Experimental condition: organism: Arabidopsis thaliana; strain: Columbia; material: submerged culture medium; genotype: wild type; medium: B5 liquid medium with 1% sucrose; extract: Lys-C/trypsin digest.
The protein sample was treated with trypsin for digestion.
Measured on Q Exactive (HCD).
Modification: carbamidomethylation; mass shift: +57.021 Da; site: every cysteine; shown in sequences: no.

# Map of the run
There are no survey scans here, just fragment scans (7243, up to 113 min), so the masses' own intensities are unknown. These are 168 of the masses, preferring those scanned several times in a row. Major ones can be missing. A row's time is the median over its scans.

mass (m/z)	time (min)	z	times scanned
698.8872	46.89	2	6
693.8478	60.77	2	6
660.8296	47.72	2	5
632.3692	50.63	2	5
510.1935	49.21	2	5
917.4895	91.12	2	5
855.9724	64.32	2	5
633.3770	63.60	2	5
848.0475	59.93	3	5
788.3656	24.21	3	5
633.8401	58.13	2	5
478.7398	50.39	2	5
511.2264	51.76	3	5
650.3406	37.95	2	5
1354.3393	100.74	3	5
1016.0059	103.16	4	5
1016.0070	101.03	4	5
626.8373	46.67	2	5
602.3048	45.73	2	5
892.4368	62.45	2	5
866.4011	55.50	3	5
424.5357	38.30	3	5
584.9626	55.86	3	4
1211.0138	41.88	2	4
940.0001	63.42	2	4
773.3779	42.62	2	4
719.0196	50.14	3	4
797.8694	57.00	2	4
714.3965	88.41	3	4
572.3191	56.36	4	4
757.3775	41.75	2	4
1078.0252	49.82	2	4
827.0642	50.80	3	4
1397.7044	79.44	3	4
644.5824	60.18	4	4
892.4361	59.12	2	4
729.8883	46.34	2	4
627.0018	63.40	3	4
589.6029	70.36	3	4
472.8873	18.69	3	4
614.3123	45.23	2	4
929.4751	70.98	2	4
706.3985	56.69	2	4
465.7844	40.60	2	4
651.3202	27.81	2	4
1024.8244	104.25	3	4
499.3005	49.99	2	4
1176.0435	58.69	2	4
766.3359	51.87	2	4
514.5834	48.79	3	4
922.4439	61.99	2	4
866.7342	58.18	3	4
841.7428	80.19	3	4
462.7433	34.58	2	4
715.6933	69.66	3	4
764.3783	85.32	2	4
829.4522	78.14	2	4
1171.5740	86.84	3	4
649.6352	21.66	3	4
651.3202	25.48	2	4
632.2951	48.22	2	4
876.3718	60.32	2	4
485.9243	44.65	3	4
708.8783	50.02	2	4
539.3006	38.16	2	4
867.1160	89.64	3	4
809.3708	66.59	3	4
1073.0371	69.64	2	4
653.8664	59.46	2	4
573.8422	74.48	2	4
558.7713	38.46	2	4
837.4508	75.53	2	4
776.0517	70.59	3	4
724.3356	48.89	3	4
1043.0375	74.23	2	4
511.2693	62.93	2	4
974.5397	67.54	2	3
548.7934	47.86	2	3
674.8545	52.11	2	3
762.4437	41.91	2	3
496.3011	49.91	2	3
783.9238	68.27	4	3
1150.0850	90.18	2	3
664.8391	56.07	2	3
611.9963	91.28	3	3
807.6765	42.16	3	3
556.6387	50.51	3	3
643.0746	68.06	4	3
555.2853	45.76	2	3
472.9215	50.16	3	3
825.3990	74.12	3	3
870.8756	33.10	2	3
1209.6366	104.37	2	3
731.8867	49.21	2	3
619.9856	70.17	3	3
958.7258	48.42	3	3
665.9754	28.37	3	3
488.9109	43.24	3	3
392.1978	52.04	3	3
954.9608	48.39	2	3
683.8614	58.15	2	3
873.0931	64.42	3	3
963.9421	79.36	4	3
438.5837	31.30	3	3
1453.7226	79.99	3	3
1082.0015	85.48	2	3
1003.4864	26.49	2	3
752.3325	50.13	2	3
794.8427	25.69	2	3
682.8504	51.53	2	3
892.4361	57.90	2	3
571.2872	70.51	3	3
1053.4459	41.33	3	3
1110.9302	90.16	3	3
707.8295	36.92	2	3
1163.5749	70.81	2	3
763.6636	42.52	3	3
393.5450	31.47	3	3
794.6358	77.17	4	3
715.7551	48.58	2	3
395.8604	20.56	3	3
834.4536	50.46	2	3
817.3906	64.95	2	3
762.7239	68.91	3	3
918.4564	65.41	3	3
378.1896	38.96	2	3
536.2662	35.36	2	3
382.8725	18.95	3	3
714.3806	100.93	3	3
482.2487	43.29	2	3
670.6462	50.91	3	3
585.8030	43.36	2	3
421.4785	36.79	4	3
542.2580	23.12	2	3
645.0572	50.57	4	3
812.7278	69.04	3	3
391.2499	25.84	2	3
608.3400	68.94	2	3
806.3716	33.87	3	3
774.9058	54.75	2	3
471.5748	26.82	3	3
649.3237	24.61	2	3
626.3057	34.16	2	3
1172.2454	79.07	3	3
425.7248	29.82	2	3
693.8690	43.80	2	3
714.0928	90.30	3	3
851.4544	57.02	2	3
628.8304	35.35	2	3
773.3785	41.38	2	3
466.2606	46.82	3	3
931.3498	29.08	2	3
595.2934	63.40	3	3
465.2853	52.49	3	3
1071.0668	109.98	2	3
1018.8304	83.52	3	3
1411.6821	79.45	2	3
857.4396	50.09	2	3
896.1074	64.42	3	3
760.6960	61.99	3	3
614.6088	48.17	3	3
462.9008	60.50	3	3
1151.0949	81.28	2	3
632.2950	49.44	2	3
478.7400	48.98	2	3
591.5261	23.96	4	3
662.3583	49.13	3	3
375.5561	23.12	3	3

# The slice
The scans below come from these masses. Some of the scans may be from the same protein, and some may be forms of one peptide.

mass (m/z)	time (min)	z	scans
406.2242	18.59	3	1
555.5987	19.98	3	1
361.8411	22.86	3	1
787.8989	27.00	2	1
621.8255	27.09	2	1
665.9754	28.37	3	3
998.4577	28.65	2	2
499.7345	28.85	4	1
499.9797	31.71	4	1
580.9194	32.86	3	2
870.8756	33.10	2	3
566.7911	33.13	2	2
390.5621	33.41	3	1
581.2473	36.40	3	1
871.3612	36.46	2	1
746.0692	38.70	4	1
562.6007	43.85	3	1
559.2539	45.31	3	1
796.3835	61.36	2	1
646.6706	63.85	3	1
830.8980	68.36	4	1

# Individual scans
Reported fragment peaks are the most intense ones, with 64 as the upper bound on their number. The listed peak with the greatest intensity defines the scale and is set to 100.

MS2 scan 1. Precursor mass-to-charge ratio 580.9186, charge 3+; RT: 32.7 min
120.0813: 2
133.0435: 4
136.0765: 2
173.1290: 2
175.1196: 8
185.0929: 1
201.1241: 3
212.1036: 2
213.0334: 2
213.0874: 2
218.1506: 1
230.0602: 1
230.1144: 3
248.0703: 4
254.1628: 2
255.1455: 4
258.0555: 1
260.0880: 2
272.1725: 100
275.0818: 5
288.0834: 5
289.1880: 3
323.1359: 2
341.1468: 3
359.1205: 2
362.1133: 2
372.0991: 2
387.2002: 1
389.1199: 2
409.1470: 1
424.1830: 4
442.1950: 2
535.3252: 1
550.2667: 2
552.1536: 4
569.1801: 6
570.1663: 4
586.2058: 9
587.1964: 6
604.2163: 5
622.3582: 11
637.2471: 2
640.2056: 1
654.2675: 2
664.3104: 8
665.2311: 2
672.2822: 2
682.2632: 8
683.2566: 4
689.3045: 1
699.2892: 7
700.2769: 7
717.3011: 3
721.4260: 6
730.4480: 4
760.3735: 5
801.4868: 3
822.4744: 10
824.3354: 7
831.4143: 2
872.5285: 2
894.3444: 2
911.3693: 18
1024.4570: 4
Explained peaks: 175.12 -> y1, 272.17 -> y2, 387.20 -> y3, 550.27 -> y4, 664.31 -> y5, 824.34 -> y6, 911.37 -> y7, 1024.46 -> y8, 275.08 -> b2, 604.22 -> b6, 717.30 -> b7, 254.16 -> y2-H2O, 255.15 -> y2-NH3, 894.34 -> y7-NH3, 258.06 -> b2-NH3, 372.10 -> b3-NH3, 586.21 -> b6-H2O, 699.29 -> b7-H2O, 700.28 -> b7-NH3, 133.04 -> a1, 689.30 -> a7, 173.13 -> internal-IS-CO, 185.09 -> internal-DP-CO, 201.12 -> internal-IS, 213.09 -> internal-DP, 230.06 -> internal-SC-H2O, 248.07 -> internal-SC, 362.11 -> internal-SCN, 136.08 -> Imm-Y
ID: CNNGGTIISCNYDPR
Certainty: 99%

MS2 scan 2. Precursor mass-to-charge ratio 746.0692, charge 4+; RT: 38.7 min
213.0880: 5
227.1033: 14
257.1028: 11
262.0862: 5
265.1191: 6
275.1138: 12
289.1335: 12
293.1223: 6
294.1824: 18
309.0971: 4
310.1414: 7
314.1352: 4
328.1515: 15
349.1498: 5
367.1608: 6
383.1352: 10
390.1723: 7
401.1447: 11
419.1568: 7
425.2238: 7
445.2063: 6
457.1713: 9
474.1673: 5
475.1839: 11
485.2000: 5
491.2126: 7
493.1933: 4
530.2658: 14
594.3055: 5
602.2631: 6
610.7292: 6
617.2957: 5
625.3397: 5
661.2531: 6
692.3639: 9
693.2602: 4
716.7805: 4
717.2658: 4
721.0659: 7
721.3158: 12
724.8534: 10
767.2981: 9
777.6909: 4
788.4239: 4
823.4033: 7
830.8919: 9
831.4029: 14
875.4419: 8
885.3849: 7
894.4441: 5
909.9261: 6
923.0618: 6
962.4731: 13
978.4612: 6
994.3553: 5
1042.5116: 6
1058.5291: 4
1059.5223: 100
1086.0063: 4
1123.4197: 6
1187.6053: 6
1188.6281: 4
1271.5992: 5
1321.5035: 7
Explained peaks: 294.18 -> y2, 425.22 -> y3, 625.34 -> y5, 875.44 -> y7, 962.47 -> y8, 1059.52 -> y9, 530.27 -> y9++, 1187.61 -> y10, 594.31 -> y10++, 724.85 -> y12++, 830.89 -> y14++, 909.93 -> y16++, 978.46 -> y17++, 1086.01 -> y20++, 777.69 -> y21+++, 885.38 -> y23+++, 328.15 -> b3, 491.21 -> b4, 610.73 -> b11++, 1321.50 -> b12, 661.25 -> b12++, 767.30 -> b14++, 1042.51 -> y9-NH3, 310.14 -> b3-H2O, 213.09 -> internal-PD, 227.10 -> internal-PE, 262.09 -> internal-TC, 289.13 -> internal-CK, 314.14 -> internal-TPD, 474.17 -> internal-PDTC, 602.26 -> internal-PDTCK
ID: TPEYCCSGAHGTPDTCKPSSYSLMFK
Certainty: 99%

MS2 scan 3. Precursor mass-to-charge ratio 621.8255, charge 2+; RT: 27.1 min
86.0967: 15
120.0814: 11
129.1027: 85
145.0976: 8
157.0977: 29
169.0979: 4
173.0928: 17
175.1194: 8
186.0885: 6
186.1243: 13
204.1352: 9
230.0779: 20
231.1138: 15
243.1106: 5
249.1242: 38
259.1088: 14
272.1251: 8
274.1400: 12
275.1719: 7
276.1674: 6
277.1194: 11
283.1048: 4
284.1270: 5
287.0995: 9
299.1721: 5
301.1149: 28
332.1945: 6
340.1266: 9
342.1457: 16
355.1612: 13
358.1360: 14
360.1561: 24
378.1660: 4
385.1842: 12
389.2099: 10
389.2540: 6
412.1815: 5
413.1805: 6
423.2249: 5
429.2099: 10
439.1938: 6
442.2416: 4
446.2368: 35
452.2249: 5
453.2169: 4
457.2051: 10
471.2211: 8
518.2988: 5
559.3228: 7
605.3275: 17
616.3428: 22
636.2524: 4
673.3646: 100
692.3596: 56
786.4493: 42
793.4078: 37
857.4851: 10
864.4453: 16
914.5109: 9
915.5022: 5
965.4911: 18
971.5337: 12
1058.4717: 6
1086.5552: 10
Explained peaks: 204.14 -> y2, 275.17 -> y3, 332.19 -> y4, 446.24 -> y6, 559.32 -> y7, 616.34 -> y8, 673.36 -> y9, 786.45 -> y10, 857.49 -> y11, 914.51 -> y12, 971.53 -> y13, 1086.56 -> y14, 157.10 -> b2, 272.13 -> b3, 457.21 -> b6, 186.12 -> y2-H2O, 429.21 -> y6-NH3, 439.19 -> b6-H2O, 129.10 -> a2, 186.09 -> internal-GGA, 230.08 -> internal-DGG, 243.11 -> internal-GGGA, 299.17 -> internal-GGAI, 301.11 -> internal-DGGA, 86.10 -> Imm-L/I
ID: GVDGGAIGGIGGGAGK
Certainty: 99%

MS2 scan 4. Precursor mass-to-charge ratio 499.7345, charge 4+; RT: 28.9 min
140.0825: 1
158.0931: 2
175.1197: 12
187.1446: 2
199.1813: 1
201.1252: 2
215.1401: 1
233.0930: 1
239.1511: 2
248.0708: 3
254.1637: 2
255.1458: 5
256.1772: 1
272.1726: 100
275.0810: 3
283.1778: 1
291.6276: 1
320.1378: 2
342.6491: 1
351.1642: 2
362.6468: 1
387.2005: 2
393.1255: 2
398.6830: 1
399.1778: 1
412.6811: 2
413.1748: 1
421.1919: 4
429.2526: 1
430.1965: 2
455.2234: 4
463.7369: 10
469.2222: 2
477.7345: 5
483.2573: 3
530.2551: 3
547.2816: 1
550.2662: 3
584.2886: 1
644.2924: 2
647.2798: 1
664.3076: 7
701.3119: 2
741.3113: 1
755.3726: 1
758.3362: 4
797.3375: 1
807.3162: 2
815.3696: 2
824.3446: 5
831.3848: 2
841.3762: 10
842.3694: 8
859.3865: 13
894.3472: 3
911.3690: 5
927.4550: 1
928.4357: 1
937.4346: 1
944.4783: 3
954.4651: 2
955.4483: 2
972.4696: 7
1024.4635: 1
Compared with scan 1, this peptide measures about 255.17 Da heavier. Shared peaks include that scan's y1, y2, y3, y4, y5, y6, y7 and y8. Moved by the same mass: that scan's b2 to 530.26 (b4 here), b6 to 859.39 (b8 here), b7 to 972.47 (b9 here).
Explained peaks: 175.12 -> y1, 272.17 -> y2, 387.20 -> y3, 550.27 -> y4, 664.31 -> y5, 824.34 -> y6, 911.37 -> y7, 1024.46 -> y8, 256.18 -> b2, 530.26 -> b4, 644.29 -> b5, 701.31 -> b6, 351.16 -> b6++, 758.34 -> b7, 859.39 -> b8, 430.20 -> b8++, 972.47 -> b9, 158.09 -> y1-NH3, 254.16 -> y2-H2O, 255.15 -> y2-NH3, 647.28 -> y5-NH3, 807.32 -> y6-NH3, 894.35 -> y7-NH3, 239.15 -> b2-NH3, 399.18 -> b3-NH3, 342.65 -> b6-NH3++, 741.31 -> b7-NH3, 841.38 -> b8-H2O, 842.37 -> b8-NH3, 421.19 -> b8-H2O++, 954.47 -> b9-H2O, 955.45 -> b9-NH3, 477.73 -> b9-H2O++, 944.48 -> a9, 187.14 -> internal-TI-CO, 201.13 -> internal-IS, 215.14 -> internal-TI, 248.07 -> internal-SC, 275.08 -> internal-CN
ID: VRCNNGGTIISCNYDPR
Certainty: 99%

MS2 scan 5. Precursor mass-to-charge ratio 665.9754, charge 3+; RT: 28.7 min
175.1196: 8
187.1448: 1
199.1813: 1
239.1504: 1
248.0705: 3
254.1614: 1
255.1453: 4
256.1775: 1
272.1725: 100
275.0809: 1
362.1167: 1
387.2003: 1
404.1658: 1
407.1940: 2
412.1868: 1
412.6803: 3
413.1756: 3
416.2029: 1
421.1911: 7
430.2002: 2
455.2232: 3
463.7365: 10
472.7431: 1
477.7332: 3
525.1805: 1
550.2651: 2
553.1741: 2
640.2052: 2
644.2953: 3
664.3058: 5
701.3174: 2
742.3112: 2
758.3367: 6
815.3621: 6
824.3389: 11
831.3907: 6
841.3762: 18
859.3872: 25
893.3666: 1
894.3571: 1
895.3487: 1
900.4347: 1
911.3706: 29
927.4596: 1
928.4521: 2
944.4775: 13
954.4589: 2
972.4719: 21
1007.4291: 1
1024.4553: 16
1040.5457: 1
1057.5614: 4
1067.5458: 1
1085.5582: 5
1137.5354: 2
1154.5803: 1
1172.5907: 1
Same neutral mass as scan 4, in a different charge state and at about the same time. Recurring here: scan 4's y1, y2, y3, y4, y5, y6, y7 and y8.
Explained peaks: 175.12 -> y1, 272.17 -> y2, 387.20 -> y3, 550.27 -> y4, 664.31 -> y5, 824.34 -> y6, 911.37 -> y7, 1024.46 -> y8, 1137.54 -> y9, 256.18 -> b2, 644.30 -> b5, 701.32 -> b6, 758.34 -> b7, 859.39 -> b8, 430.20 -> b8++, 972.47 -> b9, 1085.56 -> b10, 1172.59 -> b11, 254.16 -> y2-H2O, 255.15 -> y2-NH3, 893.37 -> y7-H2O, 1007.43 -> y8-NH3, 239.15 -> b2-NH3, 841.38 -> b8-H2O, 421.19 -> b8-H2O++, 954.46 -> b9-H2O, 477.73 -> b9-H2O++, 1067.55 -> b10-H2O, 1154.58 -> b11-H2O, 831.39 -> a8, 944.48 -> a9, 1057.56 -> a10, 248.07 -> internal-SC, 275.08 -> internal-CN, 362.12 -> internal-SCN, 525.18 -> internal-SCNY, 553.17 -> internal-CNYD
ID: VRCNNGGTIISCNYDPR
Certainty: 99%

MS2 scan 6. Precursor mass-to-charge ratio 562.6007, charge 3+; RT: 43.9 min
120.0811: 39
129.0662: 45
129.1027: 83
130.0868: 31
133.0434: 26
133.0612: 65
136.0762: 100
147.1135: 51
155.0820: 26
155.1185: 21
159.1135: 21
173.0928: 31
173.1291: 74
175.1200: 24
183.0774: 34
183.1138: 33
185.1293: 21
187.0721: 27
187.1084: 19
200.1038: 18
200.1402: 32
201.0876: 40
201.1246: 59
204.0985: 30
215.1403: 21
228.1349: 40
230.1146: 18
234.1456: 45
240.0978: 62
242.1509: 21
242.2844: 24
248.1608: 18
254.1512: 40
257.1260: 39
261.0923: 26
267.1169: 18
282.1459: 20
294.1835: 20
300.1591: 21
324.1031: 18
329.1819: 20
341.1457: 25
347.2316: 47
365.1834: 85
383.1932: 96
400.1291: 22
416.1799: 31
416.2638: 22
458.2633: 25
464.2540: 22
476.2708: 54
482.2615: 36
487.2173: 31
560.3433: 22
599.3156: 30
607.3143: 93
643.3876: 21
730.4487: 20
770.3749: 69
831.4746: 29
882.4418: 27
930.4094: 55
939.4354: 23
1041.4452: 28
Explained peaks: 147.11 -> y1, 234.15 -> y2, 347.23 -> y3, 476.27 -> y4, 607.31 -> y5, 770.37 -> y6, 930.41 -> y7, 201.09 -> b2, 300.16 -> b3, 129.10 -> y1-H2O, 130.09 -> y1-NH3, 458.26 -> y4-H2O, 1041.45 -> y8-NH3, 183.08 -> b2-H2O, 282.15 -> b3-H2O, 383.19 -> b4-H2O, 482.26 -> b5-H2O, 173.09 -> a2, 329.18 -> internal-TVQ, 133.04 -> Imm-C(cam), 136.08 -> Imm-Y
ID: EAVTVQQCYMELSK
Certainty: 99%

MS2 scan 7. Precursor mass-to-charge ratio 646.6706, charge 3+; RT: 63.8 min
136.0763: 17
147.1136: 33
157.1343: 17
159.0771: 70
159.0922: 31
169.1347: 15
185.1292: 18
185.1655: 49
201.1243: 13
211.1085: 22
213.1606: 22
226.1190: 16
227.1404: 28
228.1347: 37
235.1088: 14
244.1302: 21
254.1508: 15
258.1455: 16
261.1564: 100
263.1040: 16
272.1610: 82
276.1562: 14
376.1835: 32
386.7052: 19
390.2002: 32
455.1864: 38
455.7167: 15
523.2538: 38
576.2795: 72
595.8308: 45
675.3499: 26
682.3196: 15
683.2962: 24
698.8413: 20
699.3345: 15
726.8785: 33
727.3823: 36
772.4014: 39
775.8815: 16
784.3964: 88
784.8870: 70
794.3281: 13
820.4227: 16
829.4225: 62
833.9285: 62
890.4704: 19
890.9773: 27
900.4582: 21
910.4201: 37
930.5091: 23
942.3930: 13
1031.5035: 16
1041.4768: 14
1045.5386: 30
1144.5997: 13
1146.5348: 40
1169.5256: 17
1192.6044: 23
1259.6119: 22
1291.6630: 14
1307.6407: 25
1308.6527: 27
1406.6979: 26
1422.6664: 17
Explained peaks: 147.11 -> y1, 261.16 -> y2, 376.18 -> y3, 523.25 -> y4, 820.42 -> y7, 595.83 -> y10++, 726.88 -> y12++, 784.40 -> y13++, 833.93 -> y14++, 890.47 -> y15++, 159.08 -> b2, 272.16 -> b3, 244.13 -> y2-NH3, 775.88 -> y13-NH3++, 254.15 -> b3-H2O, 727.38 -> y12++ iso1, 890.98 -> y15++ iso1
ID: SALVDFDLRTPTVFDNK
Certainty: 99%
Another precursor seems to contribute: VQWMHIDMAGPVWNEK, 3+, precursor 647.64. Ions: 228.13 -> b2, 276.16 -> y2, 390.20 -> y3, 576.28 -> y4, 675.35 -> y5, 682.32 -> b5, 772.40 -> y6, 829.42 -> y7, 900.46 -> y8, 1031.50 -> y9, 1146.53 -> y10, 1169.53 -> b10, 1259.61 -> y11

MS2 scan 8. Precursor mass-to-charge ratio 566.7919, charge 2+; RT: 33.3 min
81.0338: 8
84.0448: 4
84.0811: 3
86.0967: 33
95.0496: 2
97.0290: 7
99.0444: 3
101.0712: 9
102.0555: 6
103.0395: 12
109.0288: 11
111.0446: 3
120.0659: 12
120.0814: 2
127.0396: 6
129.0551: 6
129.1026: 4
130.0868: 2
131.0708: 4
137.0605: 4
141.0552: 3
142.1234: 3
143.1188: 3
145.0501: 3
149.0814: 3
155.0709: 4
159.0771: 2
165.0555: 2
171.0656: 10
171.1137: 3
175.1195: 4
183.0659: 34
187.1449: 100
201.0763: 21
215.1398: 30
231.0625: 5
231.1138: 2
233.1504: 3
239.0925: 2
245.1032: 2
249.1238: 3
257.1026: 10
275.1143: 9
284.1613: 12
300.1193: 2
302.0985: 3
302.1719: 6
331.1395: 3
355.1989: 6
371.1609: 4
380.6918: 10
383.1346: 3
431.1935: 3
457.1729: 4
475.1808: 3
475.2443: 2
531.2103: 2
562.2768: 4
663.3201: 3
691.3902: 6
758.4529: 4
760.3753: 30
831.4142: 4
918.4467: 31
Explained peaks: 175.12 -> y1, 475.24 -> y4, 562.28 -> y5, 663.32 -> y6, 760.38 -> y7, 380.69 -> y7++, 831.41 -> y8, 918.45 -> y9, 215.14 -> b2, 302.17 -> b3, 284.16 -> b3-H2O, 355.20 -> b4-H2O, 187.14 -> a2, 159.08 -> internal-SA, 331.14 -> internal-SWG, 86.10 -> Imm-L/I
ID: TISAPTSWGGR
Certainty: 99%

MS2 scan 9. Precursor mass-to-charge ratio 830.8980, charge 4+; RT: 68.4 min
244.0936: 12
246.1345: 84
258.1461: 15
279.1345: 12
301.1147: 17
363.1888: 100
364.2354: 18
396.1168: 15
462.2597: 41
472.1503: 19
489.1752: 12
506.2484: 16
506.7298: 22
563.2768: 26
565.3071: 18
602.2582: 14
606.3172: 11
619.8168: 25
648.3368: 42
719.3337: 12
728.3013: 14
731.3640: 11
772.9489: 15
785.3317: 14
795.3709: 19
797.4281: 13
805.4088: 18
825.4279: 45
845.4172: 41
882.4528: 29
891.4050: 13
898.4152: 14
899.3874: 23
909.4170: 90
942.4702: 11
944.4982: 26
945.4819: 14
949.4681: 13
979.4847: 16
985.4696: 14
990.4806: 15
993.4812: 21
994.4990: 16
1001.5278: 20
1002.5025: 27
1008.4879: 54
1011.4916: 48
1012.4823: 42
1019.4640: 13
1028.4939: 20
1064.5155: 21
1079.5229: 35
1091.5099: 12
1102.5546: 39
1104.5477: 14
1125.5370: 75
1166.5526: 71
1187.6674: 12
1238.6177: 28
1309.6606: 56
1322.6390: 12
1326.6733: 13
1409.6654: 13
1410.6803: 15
Explained peaks: -
ID: not identified

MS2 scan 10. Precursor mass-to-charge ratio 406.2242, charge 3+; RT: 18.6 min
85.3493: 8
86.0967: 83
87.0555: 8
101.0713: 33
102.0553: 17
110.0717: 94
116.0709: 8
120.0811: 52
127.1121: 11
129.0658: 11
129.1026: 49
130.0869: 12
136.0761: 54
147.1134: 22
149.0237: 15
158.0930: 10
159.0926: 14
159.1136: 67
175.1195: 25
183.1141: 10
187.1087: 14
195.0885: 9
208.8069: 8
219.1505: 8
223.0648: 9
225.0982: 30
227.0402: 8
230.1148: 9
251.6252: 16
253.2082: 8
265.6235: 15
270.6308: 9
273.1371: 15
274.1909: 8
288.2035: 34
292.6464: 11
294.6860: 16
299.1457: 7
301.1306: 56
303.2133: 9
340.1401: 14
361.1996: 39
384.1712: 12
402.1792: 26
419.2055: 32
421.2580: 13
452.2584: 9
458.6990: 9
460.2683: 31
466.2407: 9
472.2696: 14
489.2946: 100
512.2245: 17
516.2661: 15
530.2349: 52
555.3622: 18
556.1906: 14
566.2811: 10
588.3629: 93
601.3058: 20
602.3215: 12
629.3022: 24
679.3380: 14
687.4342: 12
Explained peaks: 147.11 -> y1, 303.21 -> y2, 489.29 -> y3, 588.36 -> y4, 294.69 -> y4++, 687.43 -> y5, 301.13 -> b2, 402.18 -> b3, 530.23 -> b4, 265.62 -> b4++, 629.30 -> b5, 129.10 -> y1-H2O, 130.09 -> y1-NH3, 472.27 -> y3-NH3, 384.17 -> b3-H2O, 512.22 -> b4-H2O, 273.14 -> a2, 230.11 -> internal-TQ, 101.07 -> Imm-Q, 110.07 -> Imm-H, 136.08 -> Imm-Y, 159.09 -> Imm-W
ID: HYTQVVWRK
Certainty: 99%

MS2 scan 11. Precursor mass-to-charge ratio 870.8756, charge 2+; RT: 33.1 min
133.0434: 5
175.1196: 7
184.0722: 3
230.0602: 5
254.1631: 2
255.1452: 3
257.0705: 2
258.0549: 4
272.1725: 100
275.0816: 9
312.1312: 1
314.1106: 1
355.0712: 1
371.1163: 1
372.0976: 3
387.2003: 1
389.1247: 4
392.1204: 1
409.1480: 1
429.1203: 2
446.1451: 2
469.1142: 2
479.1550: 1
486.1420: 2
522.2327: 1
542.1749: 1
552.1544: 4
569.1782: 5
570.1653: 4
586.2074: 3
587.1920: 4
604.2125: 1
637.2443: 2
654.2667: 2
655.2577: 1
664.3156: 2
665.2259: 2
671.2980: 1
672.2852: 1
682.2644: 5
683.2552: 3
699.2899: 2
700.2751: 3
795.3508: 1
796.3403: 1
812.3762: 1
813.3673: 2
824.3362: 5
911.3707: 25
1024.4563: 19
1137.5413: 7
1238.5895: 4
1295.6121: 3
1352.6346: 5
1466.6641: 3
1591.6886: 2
The same neutral mass as scan 1, at another charge and at about the same time. The peaks in common include that scan's b2, b6, y1, y2, y3, y6, y7 and y8.
Explained peaks: 175.12 -> y1, 272.17 -> y2, 387.20 -> y3, 824.34 -> y6, 911.37 -> y7, 1024.46 -> y8, 1137.54 -> y9, 1238.59 -> y10, 1295.61 -> y11, 1352.63 -> y12, 1466.66 -> y13, 275.08 -> b2, 389.12 -> b3, 446.15 -> b4, 604.21 -> b6, 254.16 -> y2-H2O, 255.15 -> y2-NH3, 257.07 -> b2-H2O, 258.05 -> b2-NH3, 371.12 -> b3-H2O, 372.10 -> b3-NH3, 429.12 -> b4-NH3, 486.14 -> b5-NH3, 586.21 -> b6-H2O, 587.19 -> b6-NH3, 699.29 -> b7-H2O, 700.28 -> b7-NH3, 812.38 -> b8-H2O, 133.04 -> a1
ID: CNNGGTIISCNYDPR
Certainty: 99%

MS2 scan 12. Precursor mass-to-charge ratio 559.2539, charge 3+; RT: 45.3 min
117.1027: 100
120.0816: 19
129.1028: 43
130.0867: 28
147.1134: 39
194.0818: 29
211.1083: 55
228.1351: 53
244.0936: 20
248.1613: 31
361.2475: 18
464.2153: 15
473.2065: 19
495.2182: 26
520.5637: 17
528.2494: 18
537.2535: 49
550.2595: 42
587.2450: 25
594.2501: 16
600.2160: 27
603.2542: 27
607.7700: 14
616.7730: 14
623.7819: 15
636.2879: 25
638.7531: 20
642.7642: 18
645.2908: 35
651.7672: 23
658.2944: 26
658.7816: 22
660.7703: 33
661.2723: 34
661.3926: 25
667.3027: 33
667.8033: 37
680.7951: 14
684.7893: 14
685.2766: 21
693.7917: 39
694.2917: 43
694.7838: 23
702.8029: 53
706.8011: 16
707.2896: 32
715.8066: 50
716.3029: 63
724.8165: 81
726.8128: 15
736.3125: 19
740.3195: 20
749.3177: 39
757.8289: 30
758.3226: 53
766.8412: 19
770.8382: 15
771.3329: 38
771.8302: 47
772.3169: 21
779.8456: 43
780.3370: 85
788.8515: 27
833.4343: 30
Explained peaks: -
ID: unidentified

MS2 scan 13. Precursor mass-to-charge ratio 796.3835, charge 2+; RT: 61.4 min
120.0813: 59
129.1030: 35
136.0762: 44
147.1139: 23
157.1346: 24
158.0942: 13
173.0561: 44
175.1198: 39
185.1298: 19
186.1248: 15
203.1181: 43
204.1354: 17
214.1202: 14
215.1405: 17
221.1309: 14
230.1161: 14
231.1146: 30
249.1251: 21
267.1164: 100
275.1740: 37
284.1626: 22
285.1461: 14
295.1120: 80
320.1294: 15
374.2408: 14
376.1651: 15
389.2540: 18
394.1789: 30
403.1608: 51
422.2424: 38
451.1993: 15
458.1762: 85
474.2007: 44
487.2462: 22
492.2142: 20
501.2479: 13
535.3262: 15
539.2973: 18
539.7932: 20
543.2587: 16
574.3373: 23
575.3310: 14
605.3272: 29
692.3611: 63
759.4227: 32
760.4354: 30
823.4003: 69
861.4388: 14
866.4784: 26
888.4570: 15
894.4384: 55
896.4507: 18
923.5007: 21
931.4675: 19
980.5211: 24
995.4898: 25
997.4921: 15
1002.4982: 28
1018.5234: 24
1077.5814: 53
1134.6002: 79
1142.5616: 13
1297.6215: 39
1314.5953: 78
Explained peaks: 147.11 -> y1, 204.14 -> y2, 275.17 -> y3, 422.24 -> y4, 535.33 -> y5, 866.48 -> y8, 923.50 -> y9, 980.52 -> y10, 1077.58 -> y11, 539.30 -> y11++, 1134.60 -> y12, 295.11 -> b2, 458.18 -> b3, 129.10 -> y1-H2O, 186.12 -> y2-H2O, 231.11 -> b2-CH4SO, 394.18 -> b3-CH4SO, 451.20 -> b4-CH4SO, 267.12 -> a2, 543.26 -> internal-PGGPYA, 120.08 -> Imm-F, 136.08 -> Imm-Y
ID: M(ox)FYGPGGPYALFAGK
Certainty: 99%

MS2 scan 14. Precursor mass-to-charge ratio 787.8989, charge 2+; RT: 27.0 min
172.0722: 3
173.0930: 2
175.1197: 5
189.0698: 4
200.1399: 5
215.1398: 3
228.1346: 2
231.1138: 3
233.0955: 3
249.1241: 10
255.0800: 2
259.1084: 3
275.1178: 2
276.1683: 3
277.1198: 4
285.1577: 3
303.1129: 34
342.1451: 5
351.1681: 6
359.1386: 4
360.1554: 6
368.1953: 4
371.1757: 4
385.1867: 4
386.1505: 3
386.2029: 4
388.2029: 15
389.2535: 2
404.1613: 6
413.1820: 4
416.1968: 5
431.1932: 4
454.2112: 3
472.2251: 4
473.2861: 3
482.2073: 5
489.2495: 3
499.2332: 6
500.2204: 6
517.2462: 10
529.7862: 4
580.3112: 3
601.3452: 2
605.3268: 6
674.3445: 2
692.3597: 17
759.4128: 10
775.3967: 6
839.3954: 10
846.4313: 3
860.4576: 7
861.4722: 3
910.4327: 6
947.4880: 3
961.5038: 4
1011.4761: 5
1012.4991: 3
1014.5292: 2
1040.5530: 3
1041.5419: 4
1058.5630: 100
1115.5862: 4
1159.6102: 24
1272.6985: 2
Explained peaks: 175.12 -> y1, 473.29 -> y4, 601.35 -> y5, 759.41 -> y7, 860.46 -> y8, 961.50 -> y9, 1058.56 -> y10, 529.79 -> y10++, 1159.61 -> y11, 580.31 -> y11++, 1272.70 -> y12, 189.07 -> b2, 303.11 -> b3, 416.20 -> b4, 517.25 -> b5, 1040.55 -> y10-H2O, 1041.54 -> y10-NH3, 499.23 -> b5-H2O, 500.22 -> b5-NH3, 275.12 -> a3, 388.20 -> a4, 489.25 -> a5, 172.07 -> internal-GN, 200.14 -> internal-NI-CO, 215.14 -> internal-IT, 228.13 -> internal-NI, 285.16 -> internal-GNI, 386.20 -> internal-GNIT
ID: MGNITPTTGTQGQIR
Certainty: 99%

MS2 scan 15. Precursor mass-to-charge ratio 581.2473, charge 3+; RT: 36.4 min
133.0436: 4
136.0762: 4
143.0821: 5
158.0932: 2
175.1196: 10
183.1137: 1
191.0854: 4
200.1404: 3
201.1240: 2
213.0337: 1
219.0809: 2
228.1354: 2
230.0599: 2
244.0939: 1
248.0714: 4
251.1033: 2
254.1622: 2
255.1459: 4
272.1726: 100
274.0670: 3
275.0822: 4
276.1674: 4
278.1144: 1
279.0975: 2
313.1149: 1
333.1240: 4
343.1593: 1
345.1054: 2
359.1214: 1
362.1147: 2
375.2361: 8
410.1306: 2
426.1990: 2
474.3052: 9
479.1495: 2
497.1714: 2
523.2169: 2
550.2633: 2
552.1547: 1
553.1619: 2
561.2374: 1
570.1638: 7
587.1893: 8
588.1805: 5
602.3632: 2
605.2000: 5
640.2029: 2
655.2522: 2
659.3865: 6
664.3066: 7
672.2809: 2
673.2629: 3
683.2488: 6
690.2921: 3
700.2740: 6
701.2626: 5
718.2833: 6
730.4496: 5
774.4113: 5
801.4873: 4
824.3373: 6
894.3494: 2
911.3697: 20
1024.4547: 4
Compared with scan 11, the neutral mass is about 0.98 Da heavier. The peaks in common include scan 11's b2, y1, y2, y6, y7 and y8. Shifted by that mass: that scan's b6 to 605.20.
Explained peaks: 175.12 -> y1, 272.17 -> y2, 550.26 -> y4, 664.31 -> y5, 824.34 -> y6, 911.37 -> y7, 1024.45 -> y8, 275.08 -> b2, 605.20 -> b6, 718.28 -> b7, 158.09 -> y1-NH3, 254.16 -> y2-H2O, 255.15 -> y2-NH3, 894.35 -> y7-NH3, 587.19 -> b6-H2O, 700.27 -> b7-H2O, 701.26 -> b7-NH3, 133.04 -> a1, 362.11 -> a3, 690.29 -> a7, 183.11 -> internal-IS-H2O, 201.12 -> internal-IS, 230.06 -> internal-SC-H2O, 248.07 -> internal-SC, 251.10 -> internal-YD-CO, 278.11 -> internal-NY, 279.10 -> internal-YD, 136.08 -> Imm-Y
ID: CNN(deam)GGTIISCNYDPR
Certainty: 95%

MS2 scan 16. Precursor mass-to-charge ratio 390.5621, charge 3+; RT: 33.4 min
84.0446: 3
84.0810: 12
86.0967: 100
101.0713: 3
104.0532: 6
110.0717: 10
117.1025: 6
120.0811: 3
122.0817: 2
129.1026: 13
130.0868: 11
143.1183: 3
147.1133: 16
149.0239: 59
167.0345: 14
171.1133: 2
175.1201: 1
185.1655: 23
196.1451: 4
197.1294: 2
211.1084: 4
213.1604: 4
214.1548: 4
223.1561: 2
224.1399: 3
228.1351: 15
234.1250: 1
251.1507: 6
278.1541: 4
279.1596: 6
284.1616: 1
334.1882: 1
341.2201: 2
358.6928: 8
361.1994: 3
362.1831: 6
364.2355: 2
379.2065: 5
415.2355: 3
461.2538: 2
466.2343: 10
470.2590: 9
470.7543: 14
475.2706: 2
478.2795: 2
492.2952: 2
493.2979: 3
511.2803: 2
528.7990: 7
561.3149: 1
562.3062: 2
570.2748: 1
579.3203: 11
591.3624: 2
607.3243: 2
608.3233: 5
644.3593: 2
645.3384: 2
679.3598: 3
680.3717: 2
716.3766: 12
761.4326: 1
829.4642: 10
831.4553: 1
Explained peaks: 147.11 -> y1, 278.15 -> y2, 379.21 -> y3, 466.23 -> y4, 579.32 -> y5, 716.38 -> y6, 358.69 -> y6++, 829.46 -> y7, 415.24 -> y7++, 528.80 -> y9++, 213.16 -> b2, 341.22 -> b3, 591.36 -> b5, 129.10 -> y1-H2O, 130.09 -> y1-NH3, 470.26 -> y8-H2O++, 470.75 -> y8-NH3++, 185.17 -> a2, 223.16 -> internal-LH-CO, 228.14 -> internal-VQ, 251.15 -> internal-LH, 364.24 -> internal-LHL, 478.28 -> internal-VQLH, 492.30 -> internal-QLHL, 84.04 -> Imm-Q-NH3, 84.08 -> Imm-K-NH3, 86.10 -> Imm-L/I, 101.07 -> Imm-Q, 104.05 -> Imm-M, 110.07 -> Imm-H
ID: IVQLHLSTMK
Certainty: 99%

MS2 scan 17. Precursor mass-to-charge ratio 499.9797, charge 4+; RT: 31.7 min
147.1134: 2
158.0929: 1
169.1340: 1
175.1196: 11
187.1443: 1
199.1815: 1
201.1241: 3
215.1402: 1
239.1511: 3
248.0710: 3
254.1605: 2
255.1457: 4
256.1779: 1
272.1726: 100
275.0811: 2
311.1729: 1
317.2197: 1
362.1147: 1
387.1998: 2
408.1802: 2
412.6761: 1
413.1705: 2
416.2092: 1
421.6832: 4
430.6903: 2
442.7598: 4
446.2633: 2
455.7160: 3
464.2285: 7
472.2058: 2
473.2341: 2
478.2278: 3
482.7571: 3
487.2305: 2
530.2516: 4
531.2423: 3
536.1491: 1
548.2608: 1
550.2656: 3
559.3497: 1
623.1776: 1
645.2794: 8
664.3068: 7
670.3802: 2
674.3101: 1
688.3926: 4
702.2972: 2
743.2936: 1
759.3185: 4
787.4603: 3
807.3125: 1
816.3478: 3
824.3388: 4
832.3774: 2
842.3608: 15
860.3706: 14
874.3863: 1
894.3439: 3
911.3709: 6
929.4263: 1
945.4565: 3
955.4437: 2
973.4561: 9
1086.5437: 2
Relative to scan 4, the neutral mass is about 0.98 Da heavier. Recurring here: scan 4's b4, y1, y2, y3, y4, y5, y6 and y7. Moved by the same mass, divided by the ion's charge: scan 4's b5 to 645.28, b6 to 702.30, b7 to 759.32, b8 to 860.37, b8++ to 430.69.
Explained peaks: 175.12 -> y1, 272.17 -> y2, 387.20 -> y3, 550.27 -> y4, 664.31 -> y5, 824.34 -> y6, 412.68 -> y6++, 911.37 -> y7, 256.18 -> b2, 416.21 -> b3, 530.25 -> b4, 645.28 -> b5, 702.30 -> b6, 759.32 -> b7, 860.37 -> b8, 430.69 -> b8++, 973.46 -> b9, 487.23 -> b9++, 1086.54 -> b10, 158.09 -> y1-NH3, 254.16 -> y2-H2O, 255.15 -> y2-NH3, 807.31 -> y6-NH3, 894.34 -> y7-NH3, 239.15 -> b2-NH3, 842.36 -> b8-H2O, 421.68 -> b8-H2O++, 955.44 -> b9-H2O, 478.23 -> b9-H2O++, 674.31 -> a6, 832.38 -> a8, 945.46 -> a9, 187.14 -> internal-TI-CO, 201.12 -> internal-IS, 215.14 -> internal-TI, 248.07 -> internal-SC, 275.08 -> internal-CN, 362.11 -> internal-SCN
ID: VRCNN(deam)GGTIISCNYDPR
Certainty: 95%

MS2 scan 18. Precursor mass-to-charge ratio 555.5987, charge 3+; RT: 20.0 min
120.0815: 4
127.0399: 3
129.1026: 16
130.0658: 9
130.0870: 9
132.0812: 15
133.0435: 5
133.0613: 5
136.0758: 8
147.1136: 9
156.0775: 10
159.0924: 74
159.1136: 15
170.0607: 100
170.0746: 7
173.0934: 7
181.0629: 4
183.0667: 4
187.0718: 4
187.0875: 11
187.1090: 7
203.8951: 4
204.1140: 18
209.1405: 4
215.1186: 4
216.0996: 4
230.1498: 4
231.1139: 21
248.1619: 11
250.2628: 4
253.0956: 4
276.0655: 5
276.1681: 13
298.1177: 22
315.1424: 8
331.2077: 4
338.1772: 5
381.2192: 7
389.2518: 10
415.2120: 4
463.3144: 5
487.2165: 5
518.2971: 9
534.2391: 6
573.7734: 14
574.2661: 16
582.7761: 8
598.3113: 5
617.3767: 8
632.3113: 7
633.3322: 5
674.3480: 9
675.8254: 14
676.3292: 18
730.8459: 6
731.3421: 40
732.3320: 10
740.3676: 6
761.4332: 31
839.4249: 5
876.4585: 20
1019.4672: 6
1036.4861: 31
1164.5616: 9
Explained peaks: 147.11 -> y1, 248.16 -> y2, 617.38 -> y5, 761.43 -> y7, 381.22 -> y7++, 876.46 -> y8, 1036.49 -> y9, 1164.56 -> y10, 582.78 -> y10++, 632.31 -> y11++, 675.83 -> y12++, 315.14 -> b2, 129.10 -> y1-H2O, 130.09 -> y1-NH3, 230.15 -> y2-H2O, 1019.47 -> y9-NH3, 573.77 -> y10-H2O++, 574.27 -> y10-NH3++, 730.85 -> y13-H2O++, 731.34 -> y13-NH3++, 298.12 -> b2-NH3, 159.11 -> internal-SV-CO, 187.11 -> internal-SV, 216.10 -> internal-QS, 276.07 -> internal-CD, 133.04 -> Imm-C(cam), 159.09 -> Imm-W, 676.33 -> y12++ iso1
ID: WQSVQCDGSNRVTK
Certainty: 99%

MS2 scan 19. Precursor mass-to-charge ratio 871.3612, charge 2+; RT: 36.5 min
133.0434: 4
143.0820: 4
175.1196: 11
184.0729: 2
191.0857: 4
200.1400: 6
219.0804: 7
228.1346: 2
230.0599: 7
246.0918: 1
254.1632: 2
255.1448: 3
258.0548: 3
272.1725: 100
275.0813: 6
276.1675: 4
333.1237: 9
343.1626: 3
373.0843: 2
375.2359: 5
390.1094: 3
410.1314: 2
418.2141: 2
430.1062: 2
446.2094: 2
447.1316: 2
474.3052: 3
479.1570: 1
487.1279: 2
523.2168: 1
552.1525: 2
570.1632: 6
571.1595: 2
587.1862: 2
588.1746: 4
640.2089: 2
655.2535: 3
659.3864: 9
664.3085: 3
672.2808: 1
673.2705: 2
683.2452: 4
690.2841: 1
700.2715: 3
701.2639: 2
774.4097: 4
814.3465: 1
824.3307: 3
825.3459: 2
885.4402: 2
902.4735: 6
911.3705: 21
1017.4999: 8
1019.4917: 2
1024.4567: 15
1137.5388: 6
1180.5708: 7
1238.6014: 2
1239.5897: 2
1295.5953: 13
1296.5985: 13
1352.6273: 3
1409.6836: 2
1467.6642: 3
Same neutral mass as scan 15, at another charge and at about the same time. Shared peaks include scan 15's b2, y1, y2, y5, y6, y7 and y8.
Explained peaks: 175.12 -> y1, 272.17 -> y2, 664.31 -> y5, 824.33 -> y6, 911.37 -> y7, 1024.46 -> y8, 1137.54 -> y9, 1238.60 -> y10, 1295.60 -> y11, 1352.63 -> y12, 1467.66 -> y13, 275.08 -> b2, 390.11 -> b3, 447.13 -> b4, 254.16 -> y2-H2O, 255.14 -> y2-NH3, 258.05 -> b2-NH3, 373.08 -> b3-NH3, 430.11 -> b4-NH3, 487.13 -> b5-NH3, 587.19 -> b6-H2O, 588.17 -> b6-NH3, 700.27 -> b7-H2O, 701.26 -> b7-NH3, 814.35 -> b8-NH3, 133.04 -> a1, 1296.60 -> y11 iso1
ID: CNN(deam)GGTIISCNYDPR
Certainty: 99%

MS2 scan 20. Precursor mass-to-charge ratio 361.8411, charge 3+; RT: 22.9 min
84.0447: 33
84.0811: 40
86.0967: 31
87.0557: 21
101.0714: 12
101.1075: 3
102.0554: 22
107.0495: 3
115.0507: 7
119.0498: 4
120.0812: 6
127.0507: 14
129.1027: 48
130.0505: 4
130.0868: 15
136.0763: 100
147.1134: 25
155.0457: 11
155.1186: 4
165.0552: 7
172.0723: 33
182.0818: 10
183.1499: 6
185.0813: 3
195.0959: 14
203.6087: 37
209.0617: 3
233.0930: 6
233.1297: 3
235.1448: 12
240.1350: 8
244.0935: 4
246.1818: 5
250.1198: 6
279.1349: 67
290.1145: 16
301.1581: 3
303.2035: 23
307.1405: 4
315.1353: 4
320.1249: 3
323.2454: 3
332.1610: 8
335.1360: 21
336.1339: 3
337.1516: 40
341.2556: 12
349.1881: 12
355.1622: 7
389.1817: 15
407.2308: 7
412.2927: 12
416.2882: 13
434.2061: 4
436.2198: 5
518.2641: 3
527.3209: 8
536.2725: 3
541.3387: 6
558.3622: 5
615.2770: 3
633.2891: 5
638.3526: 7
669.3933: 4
Explained peaks: 182.08 -> y1, 279.13 -> y2, 407.23 -> y3, 536.27 -> y4, 172.07 -> b2, 335.14 -> b3, 434.21 -> b4, 518.26 -> y4-H2O, 633.29 -> y5-NH3, 155.05 -> b2-NH3, 307.14 -> a3, 84.04 -> Imm-E-H2O, 84.08 -> Imm-K-NH3, 87.06 -> Imm-N, 101.11 -> Imm-K, 102.06 -> Imm-E, 136.08 -> Imm-Y
ID: GNYVNEKPY
Certainty: 99%

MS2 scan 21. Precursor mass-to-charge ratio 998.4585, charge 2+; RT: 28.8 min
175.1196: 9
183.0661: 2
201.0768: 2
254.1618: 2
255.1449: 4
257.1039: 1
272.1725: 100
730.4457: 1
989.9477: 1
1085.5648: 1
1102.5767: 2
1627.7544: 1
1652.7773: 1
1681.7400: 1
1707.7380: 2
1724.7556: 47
The same neutral mass as scan 5, in a different charge state and at about the same time. Shared peaks include scan 5's b10, y1 and y2.
Explained peaks: 175.12 -> y1, 272.17 -> y2, 1085.56 -> b10, 1724.76 -> b15, 254.16 -> y2-H2O, 255.14 -> y2-NH3, 1707.74 -> b15-NH3, 989.95 -> parent-NH3++
ID: VRCNNGGTIISCNYDPR
Certainty: 60%
Other candidates: other [40%]

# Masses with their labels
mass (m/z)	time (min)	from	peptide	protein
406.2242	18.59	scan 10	HYTQVVWRK	At2g14610
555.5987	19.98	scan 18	WQSVQCDGSNRVTK	TMK3
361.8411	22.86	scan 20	GNYVNEKPY	At2g14610
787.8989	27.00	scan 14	MGNITPTTGTQGQIR	PER34 (or a close relative)
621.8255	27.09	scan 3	GVDGGAIGGIGGGAGK	Uncharacterized protein At3g63180 (Q0WND7)
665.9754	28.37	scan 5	VRCNNGGTIISCNYDPR	At2g14610
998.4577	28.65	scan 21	VRCNNGGTIISCNYDPR (uncertain)	At2g14610, if the peptide is right
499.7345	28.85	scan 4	VRCNNGGTIISCNYDPR	At2g14610
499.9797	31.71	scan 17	VRCNN(deam)GGTIISCNYDPR	At2g14610
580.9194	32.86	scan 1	CNNGGTIISCNYDPR	At2g14610
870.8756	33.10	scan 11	CNNGGTIISCNYDPR	At2g14610
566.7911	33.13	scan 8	TISAPTSWGGR	At1g75800/T4O12_2 (Q9LQT4)
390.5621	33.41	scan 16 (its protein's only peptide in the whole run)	IVQLHLSTMK	Copper chaperone PCu(A)C (Q881N8) (rests on one peptide)
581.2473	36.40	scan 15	CNN(deam)GGTIISCNYDPR	At2g14610
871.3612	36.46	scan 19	CNN(deam)GGTIISCNYDPR	At2g14610
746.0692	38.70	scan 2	TPEYCCSGAHGTPDTCKPSSYSLMFK	At1g75800/T4O12_2 (Q9LQT4)
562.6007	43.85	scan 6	EAVTVQQCYMELSK	RGP1
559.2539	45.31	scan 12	no label	-
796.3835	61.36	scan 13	M(ox)FYGPGGPYALFAGK	MSBP2 (or a close relative)
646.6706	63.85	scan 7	SALVDFDLRTPTVFDNK	PER34
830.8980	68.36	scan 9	no label	-

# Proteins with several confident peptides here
- Scans 1, 4, 5, 10, 11, 15, 17, 19 and 20: 4 peptides of Pathogenesis-related protein 1 (At2g14610, P33154, Arabidopsis thaliana). These scans cover residues 119-127 and 136-161 of its 161 residues. Scan 21 may belong here too.
- Scans 2 and 8: 2 peptides of At1g75800/T4O12_2 (At1g75800, Q9LQT4, Arabidopsis thaliana). These scans cover residues 62-72 and 191-216 of its 330 residues.
- Scans 7 and 14: 2 peptides of Peroxidase 34 (PER34, Q9SMU8, Arabidopsis thaliana). These scans cover residues 246-262 and 314-328 of its 353 residues. 1 of the peptides could also come from a close relative.